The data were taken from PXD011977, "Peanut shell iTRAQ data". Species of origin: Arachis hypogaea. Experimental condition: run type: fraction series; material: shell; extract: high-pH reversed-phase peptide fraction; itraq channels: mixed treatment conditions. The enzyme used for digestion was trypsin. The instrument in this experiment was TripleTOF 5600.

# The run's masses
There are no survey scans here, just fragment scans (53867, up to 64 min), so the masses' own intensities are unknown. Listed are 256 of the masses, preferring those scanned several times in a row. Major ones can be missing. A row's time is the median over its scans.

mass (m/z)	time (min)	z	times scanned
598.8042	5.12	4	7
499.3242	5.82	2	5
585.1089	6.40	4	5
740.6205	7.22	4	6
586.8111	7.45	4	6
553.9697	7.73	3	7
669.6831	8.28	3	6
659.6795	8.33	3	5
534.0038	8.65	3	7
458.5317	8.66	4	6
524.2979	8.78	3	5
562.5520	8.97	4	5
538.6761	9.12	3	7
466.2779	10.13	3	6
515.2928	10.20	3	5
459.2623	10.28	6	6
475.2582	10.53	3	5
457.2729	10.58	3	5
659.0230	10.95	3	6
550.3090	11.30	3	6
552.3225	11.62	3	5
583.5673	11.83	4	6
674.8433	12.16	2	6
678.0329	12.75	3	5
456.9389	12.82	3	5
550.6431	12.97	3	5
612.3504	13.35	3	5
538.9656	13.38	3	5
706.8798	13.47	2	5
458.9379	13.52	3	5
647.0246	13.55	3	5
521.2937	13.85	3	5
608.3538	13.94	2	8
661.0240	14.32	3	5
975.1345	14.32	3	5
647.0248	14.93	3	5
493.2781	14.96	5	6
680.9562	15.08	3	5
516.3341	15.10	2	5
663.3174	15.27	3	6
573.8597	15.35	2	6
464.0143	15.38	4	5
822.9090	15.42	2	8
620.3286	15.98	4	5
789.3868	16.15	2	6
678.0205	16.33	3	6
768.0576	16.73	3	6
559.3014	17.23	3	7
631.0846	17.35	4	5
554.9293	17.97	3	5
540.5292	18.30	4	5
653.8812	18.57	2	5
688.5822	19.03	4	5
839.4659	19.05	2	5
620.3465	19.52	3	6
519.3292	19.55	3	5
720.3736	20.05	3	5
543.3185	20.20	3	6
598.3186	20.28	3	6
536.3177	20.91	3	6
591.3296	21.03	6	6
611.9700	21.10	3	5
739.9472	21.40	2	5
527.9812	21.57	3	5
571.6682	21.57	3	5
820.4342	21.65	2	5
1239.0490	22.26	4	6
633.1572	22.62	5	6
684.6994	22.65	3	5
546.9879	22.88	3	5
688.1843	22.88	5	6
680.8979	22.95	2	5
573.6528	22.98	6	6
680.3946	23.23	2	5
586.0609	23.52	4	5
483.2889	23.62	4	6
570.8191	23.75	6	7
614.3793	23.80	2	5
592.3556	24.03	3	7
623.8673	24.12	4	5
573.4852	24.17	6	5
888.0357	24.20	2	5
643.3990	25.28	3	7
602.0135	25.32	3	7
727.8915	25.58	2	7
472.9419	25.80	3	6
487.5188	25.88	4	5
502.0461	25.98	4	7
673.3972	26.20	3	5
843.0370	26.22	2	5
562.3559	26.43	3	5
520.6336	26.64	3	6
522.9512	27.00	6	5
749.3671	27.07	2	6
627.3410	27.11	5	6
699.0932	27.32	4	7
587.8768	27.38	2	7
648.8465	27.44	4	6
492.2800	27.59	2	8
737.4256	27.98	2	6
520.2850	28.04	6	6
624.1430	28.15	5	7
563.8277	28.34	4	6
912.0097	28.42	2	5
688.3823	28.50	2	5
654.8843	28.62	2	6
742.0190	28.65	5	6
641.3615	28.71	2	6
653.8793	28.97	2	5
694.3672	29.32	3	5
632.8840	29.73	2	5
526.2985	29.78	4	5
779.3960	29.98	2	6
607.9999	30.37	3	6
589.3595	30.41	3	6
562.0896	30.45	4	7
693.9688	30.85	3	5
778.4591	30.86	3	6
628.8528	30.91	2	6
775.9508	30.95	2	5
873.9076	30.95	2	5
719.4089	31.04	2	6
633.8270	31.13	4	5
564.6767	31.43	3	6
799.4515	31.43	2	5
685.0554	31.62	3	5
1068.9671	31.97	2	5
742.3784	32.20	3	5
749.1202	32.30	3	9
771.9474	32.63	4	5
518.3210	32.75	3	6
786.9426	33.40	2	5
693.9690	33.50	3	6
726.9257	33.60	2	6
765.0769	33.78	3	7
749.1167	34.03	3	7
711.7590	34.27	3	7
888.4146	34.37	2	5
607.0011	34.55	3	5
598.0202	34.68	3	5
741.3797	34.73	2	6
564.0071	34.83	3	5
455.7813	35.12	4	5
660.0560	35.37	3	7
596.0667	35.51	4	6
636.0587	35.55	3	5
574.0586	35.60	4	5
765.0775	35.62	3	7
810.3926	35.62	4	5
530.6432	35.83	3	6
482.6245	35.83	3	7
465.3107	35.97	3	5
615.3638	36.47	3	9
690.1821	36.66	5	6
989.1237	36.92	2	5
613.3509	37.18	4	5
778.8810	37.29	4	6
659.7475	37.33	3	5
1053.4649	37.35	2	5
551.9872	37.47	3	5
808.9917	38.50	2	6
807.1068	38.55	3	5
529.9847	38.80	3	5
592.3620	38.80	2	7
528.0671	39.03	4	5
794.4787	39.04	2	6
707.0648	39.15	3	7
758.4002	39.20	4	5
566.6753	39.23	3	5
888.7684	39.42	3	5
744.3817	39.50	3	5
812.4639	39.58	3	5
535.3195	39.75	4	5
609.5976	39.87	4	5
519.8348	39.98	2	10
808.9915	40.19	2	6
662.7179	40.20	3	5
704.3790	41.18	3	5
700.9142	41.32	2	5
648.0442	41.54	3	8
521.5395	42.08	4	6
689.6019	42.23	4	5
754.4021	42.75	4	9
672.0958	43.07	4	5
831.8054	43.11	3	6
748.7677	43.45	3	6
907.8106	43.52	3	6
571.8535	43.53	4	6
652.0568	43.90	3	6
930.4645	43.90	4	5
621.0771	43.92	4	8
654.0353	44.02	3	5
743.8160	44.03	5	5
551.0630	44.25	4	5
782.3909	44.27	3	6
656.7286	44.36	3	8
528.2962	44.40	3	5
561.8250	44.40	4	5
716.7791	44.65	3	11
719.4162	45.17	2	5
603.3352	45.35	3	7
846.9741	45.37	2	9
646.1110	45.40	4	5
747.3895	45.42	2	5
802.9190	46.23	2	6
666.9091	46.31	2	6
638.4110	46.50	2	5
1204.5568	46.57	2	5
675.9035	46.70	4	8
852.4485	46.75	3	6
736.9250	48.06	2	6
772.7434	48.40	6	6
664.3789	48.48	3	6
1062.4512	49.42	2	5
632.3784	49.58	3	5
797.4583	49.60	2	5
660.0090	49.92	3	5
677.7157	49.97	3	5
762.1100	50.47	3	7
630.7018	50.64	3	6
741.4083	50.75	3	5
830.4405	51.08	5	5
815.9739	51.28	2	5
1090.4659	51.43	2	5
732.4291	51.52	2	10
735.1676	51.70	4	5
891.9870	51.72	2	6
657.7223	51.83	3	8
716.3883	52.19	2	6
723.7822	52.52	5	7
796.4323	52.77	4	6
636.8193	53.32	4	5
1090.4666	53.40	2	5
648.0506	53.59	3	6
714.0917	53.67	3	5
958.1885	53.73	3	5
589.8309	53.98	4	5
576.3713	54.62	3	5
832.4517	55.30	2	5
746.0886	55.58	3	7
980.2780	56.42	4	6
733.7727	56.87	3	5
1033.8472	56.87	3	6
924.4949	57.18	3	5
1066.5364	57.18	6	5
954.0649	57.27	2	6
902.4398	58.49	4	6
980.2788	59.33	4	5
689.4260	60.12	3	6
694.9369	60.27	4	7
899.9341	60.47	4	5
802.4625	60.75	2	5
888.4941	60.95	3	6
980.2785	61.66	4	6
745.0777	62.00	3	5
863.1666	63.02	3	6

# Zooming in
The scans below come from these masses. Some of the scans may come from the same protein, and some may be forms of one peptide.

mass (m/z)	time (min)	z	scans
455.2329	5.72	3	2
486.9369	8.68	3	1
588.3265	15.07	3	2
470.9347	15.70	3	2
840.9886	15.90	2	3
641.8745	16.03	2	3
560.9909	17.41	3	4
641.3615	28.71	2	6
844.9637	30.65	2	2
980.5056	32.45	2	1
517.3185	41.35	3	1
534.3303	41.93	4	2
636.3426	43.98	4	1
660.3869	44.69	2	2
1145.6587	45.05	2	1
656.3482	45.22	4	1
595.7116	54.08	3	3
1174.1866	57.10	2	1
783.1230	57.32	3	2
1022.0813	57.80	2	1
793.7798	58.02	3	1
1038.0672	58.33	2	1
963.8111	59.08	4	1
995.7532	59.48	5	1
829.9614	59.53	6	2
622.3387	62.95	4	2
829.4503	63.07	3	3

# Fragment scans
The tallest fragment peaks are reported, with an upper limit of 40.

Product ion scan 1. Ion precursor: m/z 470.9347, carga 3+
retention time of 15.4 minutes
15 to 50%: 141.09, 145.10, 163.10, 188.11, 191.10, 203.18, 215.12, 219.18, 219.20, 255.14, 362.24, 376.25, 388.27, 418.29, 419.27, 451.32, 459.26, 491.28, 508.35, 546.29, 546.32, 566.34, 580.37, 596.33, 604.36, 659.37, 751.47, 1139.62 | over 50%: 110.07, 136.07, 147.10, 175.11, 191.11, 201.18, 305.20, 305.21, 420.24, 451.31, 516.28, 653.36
Leading candidate: [iTRAQ8plex]-AYGGVLSGGAVR - 99%
Protein: 60S ribosomal protein L34 (Ahy_A04g017663, A0A445DBR2)
Assignments:
459.26 y5
546.29 y6
659.37 y7
376.25 b1
596.33 b3
653.36 b4

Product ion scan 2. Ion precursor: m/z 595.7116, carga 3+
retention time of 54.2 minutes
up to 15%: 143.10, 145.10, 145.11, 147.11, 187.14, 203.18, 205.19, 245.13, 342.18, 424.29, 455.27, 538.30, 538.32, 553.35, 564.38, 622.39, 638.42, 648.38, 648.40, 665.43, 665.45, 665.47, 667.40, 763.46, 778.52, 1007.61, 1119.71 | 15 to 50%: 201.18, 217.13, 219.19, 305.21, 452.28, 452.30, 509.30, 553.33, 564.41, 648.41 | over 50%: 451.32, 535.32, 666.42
Leading candidate: [iTRAQ8plex]-FTLPPFLTLK[iTRAQ8plex] - 99%
Protein: (S)-2-hydroxy-acid oxidase (Ahy_A07g036955, A0A445CHH2)
Assignments:
451.32 y1
564.41 y2
665.45 y3
1119.71 y7
452.28 b1
553.33 b2
666.42 b3
763.46 b4
535.32 b2-H2O
648.40 b3-H2O
424.29 a1
638.42 a3
245.13 int PF
342.18 int PPF
305.21 tag ion

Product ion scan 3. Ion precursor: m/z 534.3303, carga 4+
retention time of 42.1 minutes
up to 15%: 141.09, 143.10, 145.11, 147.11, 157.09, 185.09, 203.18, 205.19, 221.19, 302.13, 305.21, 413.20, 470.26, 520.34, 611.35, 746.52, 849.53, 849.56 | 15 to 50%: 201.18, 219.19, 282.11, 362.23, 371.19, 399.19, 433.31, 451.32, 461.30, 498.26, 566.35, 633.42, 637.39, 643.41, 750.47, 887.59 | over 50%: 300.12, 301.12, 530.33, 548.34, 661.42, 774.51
Leading candidate: [iTRAQ8plex]-GVSLLLPSDVVIADK[iTRAQ8plex] - 99%
Protein: Phosphoglycerate kinase (Ahy_B08g090730, A0A444Y0K3)
Assignments:
451.32 y1
566.35 y2
637.39 y3
750.47 y4
849.53 y5
362.23 b1
461.30 b2
548.34 b3
661.42 b4
774.51 b5
887.59 b6
530.33 b3-H2O
643.41 b4-H2O
433.31 a2
520.34 a3
633.42 a4
185.09 int PS
282.11 int PSD-H2O
300.12 int PSD
399.19 int PSDV
413.20 int LPSD

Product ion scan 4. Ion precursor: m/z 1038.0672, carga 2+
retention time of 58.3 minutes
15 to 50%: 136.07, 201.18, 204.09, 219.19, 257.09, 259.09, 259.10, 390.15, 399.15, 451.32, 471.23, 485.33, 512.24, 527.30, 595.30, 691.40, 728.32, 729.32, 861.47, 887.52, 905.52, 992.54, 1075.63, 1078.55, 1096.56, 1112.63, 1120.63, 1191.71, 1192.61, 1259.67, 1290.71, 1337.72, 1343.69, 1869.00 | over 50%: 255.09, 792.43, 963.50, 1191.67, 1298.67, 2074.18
Leading candidate: NILWSTTGSPLIPLMEFR - 60%
Protein: UspA domain-containing protein (Ahy_A03g016709, A0A445E443), if the peptide is right
Assignments:
1259.67 y11
527.30 b4
1343.69 y12-NH3

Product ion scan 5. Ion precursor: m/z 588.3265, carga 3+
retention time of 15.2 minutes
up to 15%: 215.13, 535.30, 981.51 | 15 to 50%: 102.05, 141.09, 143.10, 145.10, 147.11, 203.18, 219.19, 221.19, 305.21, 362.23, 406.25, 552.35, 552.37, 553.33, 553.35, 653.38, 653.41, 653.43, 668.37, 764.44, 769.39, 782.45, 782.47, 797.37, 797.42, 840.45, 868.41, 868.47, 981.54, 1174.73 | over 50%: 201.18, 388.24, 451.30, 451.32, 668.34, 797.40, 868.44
Leading candidate: [iTRAQ8plex]-TFN[Deamidated]EALETTK[iTRAQ8plex] - 99%
Protein: Phosphoglycerate kinase (Ahy_B08g090730, A0A444Y0K3)
Assignments:
451.32 y1
552.37 y2
653.41 y3
782.45 y4
406.25 b1
553.33 b2
668.34 b3
797.40 b4
868.44 b5
981.51 b6
764.44 y4-H2O
535.30 b2-H2O

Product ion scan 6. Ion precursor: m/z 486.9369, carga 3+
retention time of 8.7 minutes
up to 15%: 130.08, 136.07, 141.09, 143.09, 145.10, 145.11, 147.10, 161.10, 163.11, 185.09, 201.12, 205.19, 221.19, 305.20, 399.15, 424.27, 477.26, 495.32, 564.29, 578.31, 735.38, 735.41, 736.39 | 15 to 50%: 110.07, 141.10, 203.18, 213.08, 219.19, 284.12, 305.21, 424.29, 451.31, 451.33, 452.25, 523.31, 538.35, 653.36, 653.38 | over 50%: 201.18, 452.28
Leading candidate: [iTRAQ8plex]-FAPDAN[Deamidated]SK[iTRAQ8plex] - 90%
Protein: Phosphoglycerate kinase (Ahy_B08g090730, A0A444Y0K3)
Assignments:
538.35 y2
653.38 y3
452.28 b1
523.31 b2
735.41 b4
424.29 a1
495.32 a2
284.12 int APD

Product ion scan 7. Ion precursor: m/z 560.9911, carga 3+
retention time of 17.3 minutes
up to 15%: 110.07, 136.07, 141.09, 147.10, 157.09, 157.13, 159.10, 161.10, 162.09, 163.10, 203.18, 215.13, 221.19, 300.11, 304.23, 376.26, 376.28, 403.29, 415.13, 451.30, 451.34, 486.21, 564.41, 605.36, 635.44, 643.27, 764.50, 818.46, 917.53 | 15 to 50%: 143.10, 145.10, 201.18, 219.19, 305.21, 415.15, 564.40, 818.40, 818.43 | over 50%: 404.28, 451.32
Leading candidate: [iTRAQ8plex]-VPSN[Deamidated]DVEALK[iTRAQ8plex] - 95%
Protein: Guanosine nucleotide diphosphate dissociation inhibitor (Ahy_A03g010704, A0A445DN92)
Assignments:
451.32 y1
564.40 y2
635.44 y3
404.28 b1
818.43 b5
376.28 a1
415.15 int PSN[Deamidated]D

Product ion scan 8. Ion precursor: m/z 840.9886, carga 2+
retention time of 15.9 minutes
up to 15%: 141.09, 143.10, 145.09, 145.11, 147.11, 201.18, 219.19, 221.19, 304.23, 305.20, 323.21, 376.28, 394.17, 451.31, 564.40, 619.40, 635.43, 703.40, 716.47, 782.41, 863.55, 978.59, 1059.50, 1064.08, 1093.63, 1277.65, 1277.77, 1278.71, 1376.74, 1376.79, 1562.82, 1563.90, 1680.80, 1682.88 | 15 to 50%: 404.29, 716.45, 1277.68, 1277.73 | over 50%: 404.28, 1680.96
The same neutral mass as scan 7, at another charge. Shared peaks include that scan's b1, y1, y2 and y3.
Leading candidate: [iTRAQ8plex]-VPSN[Deamidated]DVEALK[iTRAQ8plex] - 95%
Protein: Guanosine nucleotide diphosphate dissociation inhibitor (Ahy_A03g010704, A0A445DN92)
Assignments:
451.31 y1
564.40 y2
635.43 y3
863.55 y5
978.59 y6
1277.68 y9
404.28 b1
703.40 b4
1680.96 p

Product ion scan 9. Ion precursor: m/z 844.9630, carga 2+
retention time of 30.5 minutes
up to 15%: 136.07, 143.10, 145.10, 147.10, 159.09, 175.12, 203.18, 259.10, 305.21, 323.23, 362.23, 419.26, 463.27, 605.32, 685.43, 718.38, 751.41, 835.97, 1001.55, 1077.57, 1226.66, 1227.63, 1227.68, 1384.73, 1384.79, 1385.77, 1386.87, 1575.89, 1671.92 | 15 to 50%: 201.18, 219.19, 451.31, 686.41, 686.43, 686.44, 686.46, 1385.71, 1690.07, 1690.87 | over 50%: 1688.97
Leading candidate: [iTRAQ8plex]-GTPQWMAPEVLR - 90%
Protein: non-specific serine/threonine protein kinase (Ahy_B04g070105, A0A444ZEV7)
Assignments:
175.12 y1
362.23 b1
463.27 b2
605.32 y10-NH3 2+

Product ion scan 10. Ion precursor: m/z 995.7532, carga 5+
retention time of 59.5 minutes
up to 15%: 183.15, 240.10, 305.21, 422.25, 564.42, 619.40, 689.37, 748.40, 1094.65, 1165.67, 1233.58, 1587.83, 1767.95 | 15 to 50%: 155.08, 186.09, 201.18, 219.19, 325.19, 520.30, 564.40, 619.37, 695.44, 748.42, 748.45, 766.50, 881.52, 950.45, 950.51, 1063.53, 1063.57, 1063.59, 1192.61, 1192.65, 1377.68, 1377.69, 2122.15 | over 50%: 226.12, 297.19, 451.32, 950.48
Leading candidate: [iTRAQ8plex]-SQVESDLEQGVPGAVPIPSDDAGK[iTRAQ8plex]EEVIAALVANVDAMIK[iTRAQ8plex] - 90%
Protein: Probable bifunctional methylthioribulose-1-phosphate dehydratase/enolase-phosphatase E1 (Ahy_A08g040279, A0A445BZD9)
Assignments:
451.32 y1
564.40 y2
695.44 y3
881.52 y5
1165.67 y8
520.30 b2
619.37 b3
748.42 b4
950.48 b6
1063.57 b7
1192.61 b8
1377.68 b10
226.12 int PGA
325.19 int VPGA
305.21 tag ion

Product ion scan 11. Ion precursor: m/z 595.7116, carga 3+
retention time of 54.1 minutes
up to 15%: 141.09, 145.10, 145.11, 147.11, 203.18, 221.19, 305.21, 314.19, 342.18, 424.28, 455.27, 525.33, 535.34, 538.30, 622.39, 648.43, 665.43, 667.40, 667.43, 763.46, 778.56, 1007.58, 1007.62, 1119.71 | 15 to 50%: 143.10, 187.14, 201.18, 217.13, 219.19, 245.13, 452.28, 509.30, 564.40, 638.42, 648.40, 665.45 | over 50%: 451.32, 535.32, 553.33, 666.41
The same precursor as scan 2 and at about the same time. Recurring here: that scan's b1, b2, b3, b4, y1, y2, y3 and y7.
Leading candidate: [iTRAQ8plex]-FTLPPFLTLK[iTRAQ8plex] - 99%
Protein: (S)-2-hydroxy-acid oxidase (Ahy_A07g036955, A0A445CHH2)
Assignments:
451.32 y1
564.40 y2
665.45 y3
1119.71 y7
667.43 y9 2+
452.28 b1
553.33 b2
666.41 b3
763.46 b4
1007.58 b6
648.43 y3-NH3
535.32 b2-H2O
648.40 b3-H2O
424.28 a1
525.33 a2
638.42 a3
217.13 int PF-CO
245.13 int PF
342.18 int PPF

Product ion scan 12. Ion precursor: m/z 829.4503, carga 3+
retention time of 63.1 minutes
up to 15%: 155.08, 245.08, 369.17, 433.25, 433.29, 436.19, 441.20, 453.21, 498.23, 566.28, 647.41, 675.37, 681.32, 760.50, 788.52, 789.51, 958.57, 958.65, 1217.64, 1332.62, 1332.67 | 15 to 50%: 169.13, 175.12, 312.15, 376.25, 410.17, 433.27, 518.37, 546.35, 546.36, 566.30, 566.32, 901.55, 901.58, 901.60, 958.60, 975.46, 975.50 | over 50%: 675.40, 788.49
Leading candidate: [iTRAQ8plex]-AGIELLGPVDEIFFDIYDR - 99%
Protein: Guanosine nucleotide diphosphate dissociation inhibitor (Ahy_A03g010704, A0A445DN92)
Assignments:
175.12 y1
453.21 y3
566.30 y4
681.32 y5
975.46 y7
1332.62 y10
376.25 b1
433.27 b2
546.36 b3
675.40 b4
788.49 b5
901.55 b6
958.60 b7
436.19 y3-NH3
518.37 a3
647.41 a4
245.08 int DE
410.17 int FFD
441.20 int PVDE

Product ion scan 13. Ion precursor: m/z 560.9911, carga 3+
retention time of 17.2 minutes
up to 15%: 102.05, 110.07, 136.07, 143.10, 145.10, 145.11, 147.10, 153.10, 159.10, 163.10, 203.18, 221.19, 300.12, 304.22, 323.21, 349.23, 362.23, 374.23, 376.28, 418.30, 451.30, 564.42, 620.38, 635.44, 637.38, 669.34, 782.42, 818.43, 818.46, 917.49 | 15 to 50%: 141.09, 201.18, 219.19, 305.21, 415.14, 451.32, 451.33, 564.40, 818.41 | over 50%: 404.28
Same precursor as scan 7 and at about the same time. Recurring here: scan 7's b1, b5, y1, y2 and y3.
Leading candidate: [iTRAQ8plex]-VPSN[Deamidated]DVEALK[iTRAQ8plex] - 95%
Protein: Guanosine nucleotide diphosphate dissociation inhibitor (Ahy_A03g010704, A0A445DN92)
Assignments:
451.32 y1
564.40 y2
635.44 y3
404.28 b1
818.41 b5
917.49 b6
374.23 y4-NH3 2+
376.28 a1
300.12 int PSN[Deamidated]
415.14 int PSN[Deamidated]D
102.05 Imm-E

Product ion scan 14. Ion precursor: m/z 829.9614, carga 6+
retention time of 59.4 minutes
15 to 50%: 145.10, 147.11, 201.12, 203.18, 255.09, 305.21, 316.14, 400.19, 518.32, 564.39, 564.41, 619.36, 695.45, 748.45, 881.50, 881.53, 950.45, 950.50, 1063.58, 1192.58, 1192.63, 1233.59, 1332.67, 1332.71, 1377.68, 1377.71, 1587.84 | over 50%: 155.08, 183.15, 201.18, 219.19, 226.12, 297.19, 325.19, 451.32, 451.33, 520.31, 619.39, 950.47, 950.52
The same neutral mass as scan 10, at another charge and at about the same time. Recurring here: scan 10's b2, b3, b6, b10, y1, y2, y3 and y5.
Leading candidate: [iTRAQ8plex]-SQVESDLEQGVPGAVPIPSDDAGK[iTRAQ8plex]EEVIAALVANVDAMIK[iTRAQ8plex] - 60%
Protein: Probable bifunctional methylthioribulose-1-phosphate dehydratase/enolase-phosphatase E1 (Ahy_A08g040279, A0A445BZD9), if the peptide is right
Assignments:
451.32 y1
564.41 y2
695.45 y3
881.50 y5
520.31 b2
619.36 b3
950.47 b6
1377.68 b10
226.12 int PGA
325.19 int VPGA
305.21 tag ion

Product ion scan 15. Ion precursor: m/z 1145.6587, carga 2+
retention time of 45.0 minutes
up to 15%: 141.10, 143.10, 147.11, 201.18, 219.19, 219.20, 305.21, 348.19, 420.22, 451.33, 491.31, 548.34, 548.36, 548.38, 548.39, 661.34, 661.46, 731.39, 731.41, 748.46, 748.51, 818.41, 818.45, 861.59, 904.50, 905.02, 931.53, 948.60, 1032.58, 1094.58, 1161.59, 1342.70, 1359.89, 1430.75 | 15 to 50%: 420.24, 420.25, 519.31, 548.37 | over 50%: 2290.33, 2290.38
Leading candidate: [iTRAQ8plex]-DVPDSLTFYSLSLPK[iTRAQ8plex] - 99%
Protein: Dolichyl-diphosphooligosaccharide--protein glycosyltransferase subunit 1 (Ahy_A07g034914, A0A445CDB6)
Assignments:
451.33 y1
548.37 y2
661.46 y3
861.59 y5
948.60 y6
420.24 b1
519.31 b2
731.39 b4
818.41 b5
1342.70 b9
1161.59 b8-H2O
491.31 a2

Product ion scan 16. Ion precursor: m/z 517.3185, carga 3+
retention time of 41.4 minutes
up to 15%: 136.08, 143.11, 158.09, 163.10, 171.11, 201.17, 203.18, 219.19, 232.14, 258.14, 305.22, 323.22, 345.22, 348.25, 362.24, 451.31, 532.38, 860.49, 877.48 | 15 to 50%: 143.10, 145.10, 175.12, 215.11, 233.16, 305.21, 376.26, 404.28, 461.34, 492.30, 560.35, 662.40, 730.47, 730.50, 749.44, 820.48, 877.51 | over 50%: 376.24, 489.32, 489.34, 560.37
Leading candidate: [iTRAQ8plex]-ALALGASGIFIGR - 99%
Protein: (S)-2-hydroxy-acid oxidase (Ahy_A07g036955, A0A445CHH2)
Assignments:
175.12 y1
232.14 y2
345.22 y3
492.30 y4
662.40 y6
749.44 y7
820.48 y8
877.48 y9
489.34 b2
560.37 b3
730.47 b5
215.11 y2-NH3
348.25 a1
461.34 a2
532.38 a3
171.11 int LG

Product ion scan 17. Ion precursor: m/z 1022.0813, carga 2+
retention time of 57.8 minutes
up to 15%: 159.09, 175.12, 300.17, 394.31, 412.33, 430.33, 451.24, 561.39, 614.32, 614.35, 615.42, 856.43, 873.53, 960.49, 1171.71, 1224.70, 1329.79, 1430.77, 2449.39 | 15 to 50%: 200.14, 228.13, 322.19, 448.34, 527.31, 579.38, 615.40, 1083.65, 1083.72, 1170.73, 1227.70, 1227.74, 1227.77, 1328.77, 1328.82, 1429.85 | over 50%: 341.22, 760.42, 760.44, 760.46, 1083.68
Leading candidate: NLLWSTTGSPLIPLVEFR - 99%
Protein: a variant or close relative of UspA domain-containing protein (Ahy_A03g016709, A0A445E443)
Assignments:
175.12 y1
322.19 y2
760.44 y6
873.53 y7
1083.65 y9
1227.70 y11
614.35 y11 2+
1328.77 y12
228.13 b2
341.22 b3
527.31 b4
614.32 b5
960.49 b9
856.43 b8-NH3
200.14 a2
300.17 int LW
159.09 Imm-W

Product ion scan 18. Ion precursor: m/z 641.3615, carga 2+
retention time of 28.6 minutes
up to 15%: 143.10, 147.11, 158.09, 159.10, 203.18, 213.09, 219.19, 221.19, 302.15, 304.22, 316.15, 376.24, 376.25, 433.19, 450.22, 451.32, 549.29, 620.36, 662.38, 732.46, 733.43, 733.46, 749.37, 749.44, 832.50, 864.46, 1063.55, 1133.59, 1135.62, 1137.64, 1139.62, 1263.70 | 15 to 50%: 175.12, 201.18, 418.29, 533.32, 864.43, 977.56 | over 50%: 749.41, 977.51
Leading candidate: [iTRAQ8plex]-LDSLVMGSR - 70%; [iTRAQ8plex]-LDSIVMGSR - 30%
These differ only by I and L, which have the same mass.
Protein: UspA domain-containing protein (Ahy_A03g016709, A0A445E443)
Assignments for the first candidate:
450.22 y4
549.29 y5
662.38 y6
749.41 y7
864.43 y8
418.29 b1
533.32 b2
620.36 b3
733.43 b4
832.50 b5
302.15 y3-NH3
433.19 y4-NH3

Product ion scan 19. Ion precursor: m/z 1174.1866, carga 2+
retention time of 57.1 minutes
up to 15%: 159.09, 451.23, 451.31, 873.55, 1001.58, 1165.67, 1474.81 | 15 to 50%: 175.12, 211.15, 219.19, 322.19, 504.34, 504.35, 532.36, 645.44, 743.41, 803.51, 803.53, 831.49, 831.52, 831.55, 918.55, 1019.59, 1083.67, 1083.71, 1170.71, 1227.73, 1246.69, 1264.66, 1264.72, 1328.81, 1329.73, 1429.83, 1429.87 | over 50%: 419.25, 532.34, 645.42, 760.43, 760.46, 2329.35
Compared with scan 17, this peptide measures about 304.21 Da heavier. Shared peaks include scan 17's y1, y2, y6, y9 and y11. Shifted by that mass: scan 17's b2 to 532.34, b3 to 645.42, b5 to 918.55.
Leading candidate: [iTRAQ8plex]-NLLWSTTGSPLIPLVEFR - 99%
Protein: a variant or close relative of UspA domain-containing protein (Ahy_A03g016709, A0A445E443)
Assignments:
175.12 y1
322.19 y2
451.23 y3
760.43 y6
1083.67 y9
1170.71 y10
1227.73 y11
1429.83 y13
419.25 b1
532.34 b2
645.42 b3
831.49 b4
918.55 b5
1019.59 b6
1264.66 b9
1474.81 b11
743.41 y6-NH3
1001.58 b6-H2O
1246.69 b9-H2O
504.34 a2
803.51 a4
1165.67 p-NH3 2+
159.09 Imm-W

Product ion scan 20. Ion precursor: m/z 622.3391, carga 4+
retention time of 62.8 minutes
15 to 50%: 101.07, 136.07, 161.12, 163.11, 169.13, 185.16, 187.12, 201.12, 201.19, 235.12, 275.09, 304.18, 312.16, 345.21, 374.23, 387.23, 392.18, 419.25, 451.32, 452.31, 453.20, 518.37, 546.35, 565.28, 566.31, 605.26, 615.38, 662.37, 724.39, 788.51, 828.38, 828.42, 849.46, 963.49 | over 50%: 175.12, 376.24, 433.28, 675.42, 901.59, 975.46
The same neutral mass as scan 12, at another charge and at about the same time. Shared peaks include that scan's b1, y1, y3 and y7.
Leading candidate: [iTRAQ8plex]-AGIELLGPVDEIFFDIYDR - 90%
Protein: Guanosine nucleotide diphosphate dissociation inhibitor (Ahy_A03g010704, A0A445DN92)
Assignments:
175.12 y1
453.20 y3
828.38 y6
975.46 y7
376.24 b1
546.35 b3
392.18 int DIY
136.07 Imm-Y

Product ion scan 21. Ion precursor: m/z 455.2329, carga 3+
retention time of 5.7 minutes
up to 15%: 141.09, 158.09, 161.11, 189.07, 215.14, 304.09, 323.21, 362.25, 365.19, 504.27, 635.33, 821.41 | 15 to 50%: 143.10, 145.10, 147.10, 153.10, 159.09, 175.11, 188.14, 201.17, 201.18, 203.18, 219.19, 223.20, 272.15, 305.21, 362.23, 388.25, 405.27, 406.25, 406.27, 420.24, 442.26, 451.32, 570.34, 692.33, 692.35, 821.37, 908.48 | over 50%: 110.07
Leading candidate: [iTRAQ8plex]-THEGMDLTR - 90%
Protein: Guanosine nucleotide diphosphate dissociation inhibitor (Ahy_A03g010704, A0A445DN92)
Assignments:
504.27 y4
635.33 y5
692.35 y6
821.37 y7
406.25 b1
365.19 b4 2+
158.09 y1-NH3

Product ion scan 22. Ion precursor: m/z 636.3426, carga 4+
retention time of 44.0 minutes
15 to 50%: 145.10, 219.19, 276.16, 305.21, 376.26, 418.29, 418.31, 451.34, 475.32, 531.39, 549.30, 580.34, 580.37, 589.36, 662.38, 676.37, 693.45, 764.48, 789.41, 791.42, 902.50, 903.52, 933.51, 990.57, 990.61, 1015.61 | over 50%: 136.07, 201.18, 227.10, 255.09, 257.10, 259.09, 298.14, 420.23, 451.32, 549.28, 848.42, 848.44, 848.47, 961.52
Leading candidate: [iTRAQ8plex]-DELEGIVYDDVPEALEK[iTRAQ8plex] - 99%
Protein: Probable bifunctional methylthioribulose-1-phosphate dehydratase/enolase-phosphatase E1 (Ahy_A08g040279, A0A445BZD9)
Assignments:
451.32 y1
580.37 y2
693.45 y3
764.48 y4
990.57 y6
420.23 b1
549.28 b2
662.38 b3
791.42 b4
848.44 b5
961.52 b6
298.14 int PEA
136.07 Imm-Y
305.21 tag ion

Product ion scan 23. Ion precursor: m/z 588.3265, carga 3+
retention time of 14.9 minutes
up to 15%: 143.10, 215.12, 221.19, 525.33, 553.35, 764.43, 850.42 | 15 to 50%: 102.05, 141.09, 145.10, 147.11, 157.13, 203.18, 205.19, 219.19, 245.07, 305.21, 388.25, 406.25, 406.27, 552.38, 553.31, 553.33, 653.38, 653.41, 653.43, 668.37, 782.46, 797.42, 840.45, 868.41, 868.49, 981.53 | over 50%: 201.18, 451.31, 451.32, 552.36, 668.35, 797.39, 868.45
The same precursor as scan 5 and at about the same time. Shared peaks include scan 5's b3, b4, b5, b6, y1, y2, y3 and y4.
Leading candidate: [iTRAQ8plex]-TFN[Deamidated]EALETTK[iTRAQ8plex] - 99%
Protein: Phosphoglycerate kinase (Ahy_B08g090730, A0A444Y0K3)
Assignments:
451.32 y1
552.36 y2
653.41 y3
782.46 y4
406.27 b1
553.33 b2
668.35 b3
797.39 b4
868.45 b5
981.53 b6
764.43 y4-H2O
850.42 b5-H2O
525.33 a2

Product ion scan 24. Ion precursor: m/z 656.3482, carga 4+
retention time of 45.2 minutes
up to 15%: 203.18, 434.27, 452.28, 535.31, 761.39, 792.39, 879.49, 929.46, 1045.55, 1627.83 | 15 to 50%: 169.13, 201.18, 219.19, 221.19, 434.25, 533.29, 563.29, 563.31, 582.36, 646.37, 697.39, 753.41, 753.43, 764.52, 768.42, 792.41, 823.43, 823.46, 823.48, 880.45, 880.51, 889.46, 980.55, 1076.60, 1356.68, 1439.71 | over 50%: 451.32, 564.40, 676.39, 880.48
Leading candidate: [iTRAQ8plex]-WWDHLEQGTLGQVADMK[iTRAQ8plex] - 99%
Protein: isopentenyl-diphosphate Delta-isomerase (Ahy_B04g073671, A0A444ZR15)
Assignments:
451.32 y1
582.36 y2
697.39 y3
768.42 y4
434.25 y5 2+
929.46 b4
1356.68 b8
1627.83 b11
1439.71 b9-H2O
Likely also present: [iTRAQ8plex]-EEIFGPVQSILK[iTRAQ8plex]/3 at m/z 656.73, with y2 564.40, b3 676.39, y4 764.52, b4 823.46, b7 1076.60

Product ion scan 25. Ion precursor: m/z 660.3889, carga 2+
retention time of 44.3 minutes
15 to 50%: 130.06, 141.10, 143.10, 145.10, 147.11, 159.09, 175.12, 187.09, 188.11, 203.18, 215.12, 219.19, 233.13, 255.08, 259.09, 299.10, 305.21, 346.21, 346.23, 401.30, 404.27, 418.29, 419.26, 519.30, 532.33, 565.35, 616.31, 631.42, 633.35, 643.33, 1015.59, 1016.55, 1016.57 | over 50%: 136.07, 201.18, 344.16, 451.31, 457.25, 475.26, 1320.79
Leading candidate: no peptide assigned

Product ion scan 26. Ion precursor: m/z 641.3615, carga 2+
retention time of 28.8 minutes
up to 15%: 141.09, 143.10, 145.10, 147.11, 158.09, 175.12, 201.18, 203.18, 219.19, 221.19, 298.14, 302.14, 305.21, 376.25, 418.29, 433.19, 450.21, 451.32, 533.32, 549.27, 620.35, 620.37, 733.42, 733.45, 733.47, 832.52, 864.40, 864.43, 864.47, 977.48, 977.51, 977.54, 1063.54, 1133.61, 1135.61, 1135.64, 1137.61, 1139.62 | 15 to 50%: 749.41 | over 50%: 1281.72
Leading candidate: [iTRAQ8plex]-LDSLVMGSR - 70%; [iTRAQ8plex]-LDSIVMGSR - 30%
These differ only by I and L, which have the same mass.
Protein: UspA domain-containing protein (Ahy_A03g016709, A0A445E443)
Assignments for the first candidate:
175.12 y1
450.21 y4
549.27 y5
749.41 y7
864.43 y8
418.29 b1
533.32 b2
620.35 b3
733.45 b4
832.52 b5
302.14 y3-NH3
433.19 y4-NH3
1281.72 p

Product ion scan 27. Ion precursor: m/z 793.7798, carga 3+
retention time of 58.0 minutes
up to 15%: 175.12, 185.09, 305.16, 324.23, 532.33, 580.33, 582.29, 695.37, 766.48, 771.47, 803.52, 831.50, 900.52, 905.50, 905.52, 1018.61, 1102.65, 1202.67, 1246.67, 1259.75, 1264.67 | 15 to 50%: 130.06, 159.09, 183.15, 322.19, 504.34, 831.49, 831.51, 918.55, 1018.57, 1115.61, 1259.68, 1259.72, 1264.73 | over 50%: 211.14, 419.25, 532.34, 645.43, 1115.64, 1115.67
Leading candidate: [iTRAQ8plex]-NILWSTTGSPLIPLMEFR - 99%
Protein: UspA domain-containing protein (Ahy_A03g016709, A0A445E443)
Assignments:
175.12 y1
322.19 y2
582.29 y4
695.37 y5
905.50 y7
1018.57 y8
1115.64 y9
1202.67 y10
1259.68 y11
419.25 b1
532.34 b2
645.43 b3
831.50 b4
918.55 b5
1264.67 b9
305.16 y2-NH3
900.52 b5-H2O
1246.67 b9-H2O
504.34 a2
803.52 a4
185.09 int SP
211.14 int PL
324.23 int PLI
159.09 Imm-W

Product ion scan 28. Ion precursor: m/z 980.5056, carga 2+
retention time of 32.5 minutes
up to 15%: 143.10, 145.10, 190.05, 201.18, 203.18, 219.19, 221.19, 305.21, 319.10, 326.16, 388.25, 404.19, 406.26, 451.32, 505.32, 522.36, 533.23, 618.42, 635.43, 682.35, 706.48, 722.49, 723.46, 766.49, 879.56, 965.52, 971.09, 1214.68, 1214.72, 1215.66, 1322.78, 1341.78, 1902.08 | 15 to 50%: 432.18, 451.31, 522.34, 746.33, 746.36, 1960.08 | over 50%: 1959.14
Leading candidate: [Acetyl]-M[Oxidation]EITNVSEYEAIAK[iTRAQ8plex] - 99%
Protein: (S)-2-hydroxy-acid oxidase (Ahy_A07g036955, A0A445CHH2)
Assignments:
451.32 y1
522.36 y2
635.43 y3
706.48 y4
1214.68 y8
319.10 b2
432.18 b3
533.23 b4
746.33 b6
505.32 y2-NH3
618.42 y3-NH3
404.19 a3

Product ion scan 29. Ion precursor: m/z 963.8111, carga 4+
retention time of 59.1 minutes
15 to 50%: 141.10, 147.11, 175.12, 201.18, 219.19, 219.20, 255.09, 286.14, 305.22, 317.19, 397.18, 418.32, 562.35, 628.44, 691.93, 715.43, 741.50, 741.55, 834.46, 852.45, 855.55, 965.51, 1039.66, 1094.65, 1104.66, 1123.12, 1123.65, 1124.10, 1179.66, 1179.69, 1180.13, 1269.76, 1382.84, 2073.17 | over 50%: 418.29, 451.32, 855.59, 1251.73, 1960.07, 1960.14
Leading candidate: not identified

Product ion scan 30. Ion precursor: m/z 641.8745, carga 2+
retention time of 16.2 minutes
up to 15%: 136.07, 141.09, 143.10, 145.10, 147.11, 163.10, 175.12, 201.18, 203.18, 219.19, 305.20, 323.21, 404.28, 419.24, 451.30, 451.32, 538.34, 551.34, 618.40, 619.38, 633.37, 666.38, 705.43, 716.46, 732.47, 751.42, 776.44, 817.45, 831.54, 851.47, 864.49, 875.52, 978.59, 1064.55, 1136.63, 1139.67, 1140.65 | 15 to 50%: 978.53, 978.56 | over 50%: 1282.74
Leading candidate: [iTRAQ8plex]-NLSIVYNR - 90%
Protein: F-ATPase gamma subunit (Ahy_B04g069449, A0A444ZCN2)
Assignments:
175.12 y1
751.42 y6
864.49 y7
831.54 b5
633.37 p-NH3 2+
1282.74 p
136.07 Imm-Y

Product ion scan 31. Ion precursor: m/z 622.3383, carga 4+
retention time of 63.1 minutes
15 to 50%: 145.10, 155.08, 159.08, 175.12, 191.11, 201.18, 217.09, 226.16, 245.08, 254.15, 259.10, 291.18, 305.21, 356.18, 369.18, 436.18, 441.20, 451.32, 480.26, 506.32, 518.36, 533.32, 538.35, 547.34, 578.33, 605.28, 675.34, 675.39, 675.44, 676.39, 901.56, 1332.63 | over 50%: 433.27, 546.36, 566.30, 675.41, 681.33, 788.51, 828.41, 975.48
Same neutral mass as scan 12, at another charge and at about the same time. Recurring here: scan 12's b2, b3, b4, b6, y1, y4 and y10.
Leading candidate: [iTRAQ8plex]-AGIELLGPVDEIFFDIYDR - 90%
Protein: Guanosine nucleotide diphosphate dissociation inhibitor (Ahy_A03g010704, A0A445DN92)
Assignments:
175.12 y1
566.30 y4
1332.63 y10
433.27 b2
546.36 b3
675.39 b4
901.56 b6
436.18 y3-NH3
518.36 a3
254.15 int GPV

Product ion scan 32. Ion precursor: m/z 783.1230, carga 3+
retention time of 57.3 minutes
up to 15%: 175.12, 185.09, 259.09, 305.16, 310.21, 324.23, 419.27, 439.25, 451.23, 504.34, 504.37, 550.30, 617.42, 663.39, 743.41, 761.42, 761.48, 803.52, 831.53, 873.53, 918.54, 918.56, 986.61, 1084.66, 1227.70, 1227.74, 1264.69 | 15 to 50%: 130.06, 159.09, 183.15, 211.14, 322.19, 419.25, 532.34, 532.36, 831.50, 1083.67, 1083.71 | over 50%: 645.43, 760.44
Same neutral mass as scan 19, at another charge and at about the same time. The peaks in common include that scan's b5, b9, y1, y2, y3, y6, y9 and y11.
Leading candidate: [iTRAQ8plex]-NLLWSTTGSPLIPLVEFR - 99%
Protein: a variant or close relative of UspA domain-containing protein (Ahy_A03g016709, A0A445E443)
Assignments:
175.12 y1
322.19 y2
451.23 y3
550.30 y4
663.39 y5
760.44 y6
873.53 y7
986.61 y8
1083.67 y9
1227.70 y11
419.25 b1
532.34 b2
645.43 b3
831.50 b4
918.54 b5
1264.69 b9
305.16 y2-NH3
743.41 y6-NH3
504.34 a2
617.42 a3
185.09 int SP
310.21 int PLV
324.23 int PLI

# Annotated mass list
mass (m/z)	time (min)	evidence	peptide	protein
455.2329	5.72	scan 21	[iTRAQ8plex]-THEGMDLTR	Guanosine nucleotide diphosphate dissociation inhibitor (A0A445DN92)
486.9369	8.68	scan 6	[iTRAQ8plex]-FAPDAN[Deamidated]SK[iTRAQ8plex]	Phosphoglycerate kinase (A0A444Y0K3)
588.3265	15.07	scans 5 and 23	[iTRAQ8plex]-TFN[Deamidated]EALETTK[iTRAQ8plex]	Phosphoglycerate kinase (A0A444Y0K3)
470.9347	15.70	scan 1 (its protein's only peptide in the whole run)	[iTRAQ8plex]-AYGGVLSGGAVR	60S ribosomal protein L34 (A0A445DBR2) (rests on one peptide)
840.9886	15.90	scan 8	[iTRAQ8plex]-VPSN[Deamidated]DVEALK[iTRAQ8plex]	Guanosine nucleotide diphosphate dissociation inhibitor (A0A445DN92)
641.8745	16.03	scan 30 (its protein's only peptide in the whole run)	[iTRAQ8plex]-NLSIVYNR	F-ATPase gamma subunit (A0A444ZCN2) (rests on one peptide)
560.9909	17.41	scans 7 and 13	[iTRAQ8plex]-VPSN[Deamidated]DVEALK[iTRAQ8plex]	Guanosine nucleotide diphosphate dissociation inhibitor (A0A445DN92)
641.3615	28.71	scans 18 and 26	[iTRAQ8plex]-LDSLVMGSR (I or L uncertain)	UspA domain-containing protein (A0A445E443)
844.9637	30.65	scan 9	[iTRAQ8plex]-GTPQWMAPEVLR	non-specific serine/threonine protein kinase (A0A444ZEV7)
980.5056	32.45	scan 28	[Acetyl]-M[Oxidation]EITNVSEYEAIAK[iTRAQ8plex]	(S)-2-hydroxy-acid oxidase (A0A445CHH2)
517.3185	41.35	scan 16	[iTRAQ8plex]-ALALGASGIFIGR	(S)-2-hydroxy-acid oxidase (A0A445CHH2)
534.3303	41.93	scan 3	[iTRAQ8plex]-GVSLLLPSDVVIADK[iTRAQ8plex]	Phosphoglycerate kinase (A0A444Y0K3)
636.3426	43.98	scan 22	[iTRAQ8plex]-DELEGIVYDDVPEALEK[iTRAQ8plex]	Probable bifunctional methylthioribulose-1-phosphate dehydratase/enolase-phosphatase E1 (A0A445BZD9)
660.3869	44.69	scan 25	unlabelled	-
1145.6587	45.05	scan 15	[iTRAQ8plex]-DVPDSLTFYSLSLPK[iTRAQ8plex]	Dolichyl-diphosphooligosaccharide--protein glycosyltransferase subunit 1 (A0A445CDB6)
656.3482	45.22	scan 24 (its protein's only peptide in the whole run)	[iTRAQ8plex]-WWDHLEQGTLGQVADMK[iTRAQ8plex]	isopentenyl-diphosphate Delta-isomerase (A0A444ZR15) (rests on one peptide)
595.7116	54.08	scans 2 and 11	[iTRAQ8plex]-FTLPPFLTLK[iTRAQ8plex]	(S)-2-hydroxy-acid oxidase (A0A445CHH2)
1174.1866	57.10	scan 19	[iTRAQ8plex]-NLLWSTTGSPLIPLVEFR	a variant or close relative of UspA domain-containing protein (A0A445E443)
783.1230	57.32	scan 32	[iTRAQ8plex]-NLLWSTTGSPLIPLVEFR	a variant or close relative of UspA domain-containing protein (A0A445E443)
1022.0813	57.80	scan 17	NLLWSTTGSPLIPLVEFR	a variant or close relative of UspA domain-containing protein (A0A445E443)
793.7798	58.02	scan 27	[iTRAQ8plex]-NILWSTTGSPLIPLMEFR	UspA domain-containing protein (A0A445E443)
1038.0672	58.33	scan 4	NILWSTTGSPLIPLMEFR (uncertain)	UspA domain-containing protein (A0A445E443), if the peptide is right
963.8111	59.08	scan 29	unlabelled	-
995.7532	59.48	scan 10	[iTRAQ8plex]-SQVESDLEQGVPGAVPIPSDDAGK[iTRAQ8plex]EEVIAALVANVDAMIK[iTRAQ8plex]	Probable bifunctional methylthioribulose-1-phosphate dehydratase/enolase-phosphatase E1 (A0A445BZD9)
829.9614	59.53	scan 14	[iTRAQ8plex]-SQVESDLEQGVPGAVPIPSDDAGK[iTRAQ8plex]EEVIAALVANVDAMIK[iTRAQ8plex] (uncertain)	Probable bifunctional methylthioribulose-1-phosphate dehydratase/enolase-phosphatase E1 (A0A445BZD9), if the peptide is right
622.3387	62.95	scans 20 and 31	[iTRAQ8plex]-AGIELLGPVDEIFFDIYDR	Guanosine nucleotide diphosphate dissociation inhibitor (A0A445DN92)
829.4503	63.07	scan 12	[iTRAQ8plex]-AGIELLGPVDEIFFDIYDR	Guanosine nucleotide diphosphate dissociation inhibitor (A0A445DN92)

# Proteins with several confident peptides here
- Scans 2, 11, 16 and 28: 3 peptides of (S)-2-hydroxy-acid oxidase (Ahy_A07g036955, A0A445CHH2). These scans cover residues 1-14, 172-181 and 297-309 of its 371 residues.
- Scans 3, 5, 6 and 23: 3 peptides of Phosphoglycerate kinase (Ahy_B08g090730, A0A444Y0K3). These scans cover residues 344-366 and 389-398 of its 488 residues.
- Scans 7, 8, 12, 13, 20, 21 and 31: 3 peptides of Guanosine nucleotide diphosphate dissociation inhibitor (Ahy_A03g010704, A0A445DN92). These scans cover residues 131-140, 169-177 and 382-400 of its 463 residues.
- Scans 10 and 22: 2 peptides of Probable bifunctional methylthioribulose-1-phosphate dehydratase/enolase-phosphatase E1 (Ahy_A08g040279, A0A445BZD9). These scans cover residues 331-370 and 393-409 of its 522 residues. Scan 14 may belong here too.
- Scans 17, 18, 19, 26, 27 and 32: 3 peptides of UspA domain-containing protein (Ahy_A03g016709, A0A445E443) or of its close relatives. Scan 4 may belong here too.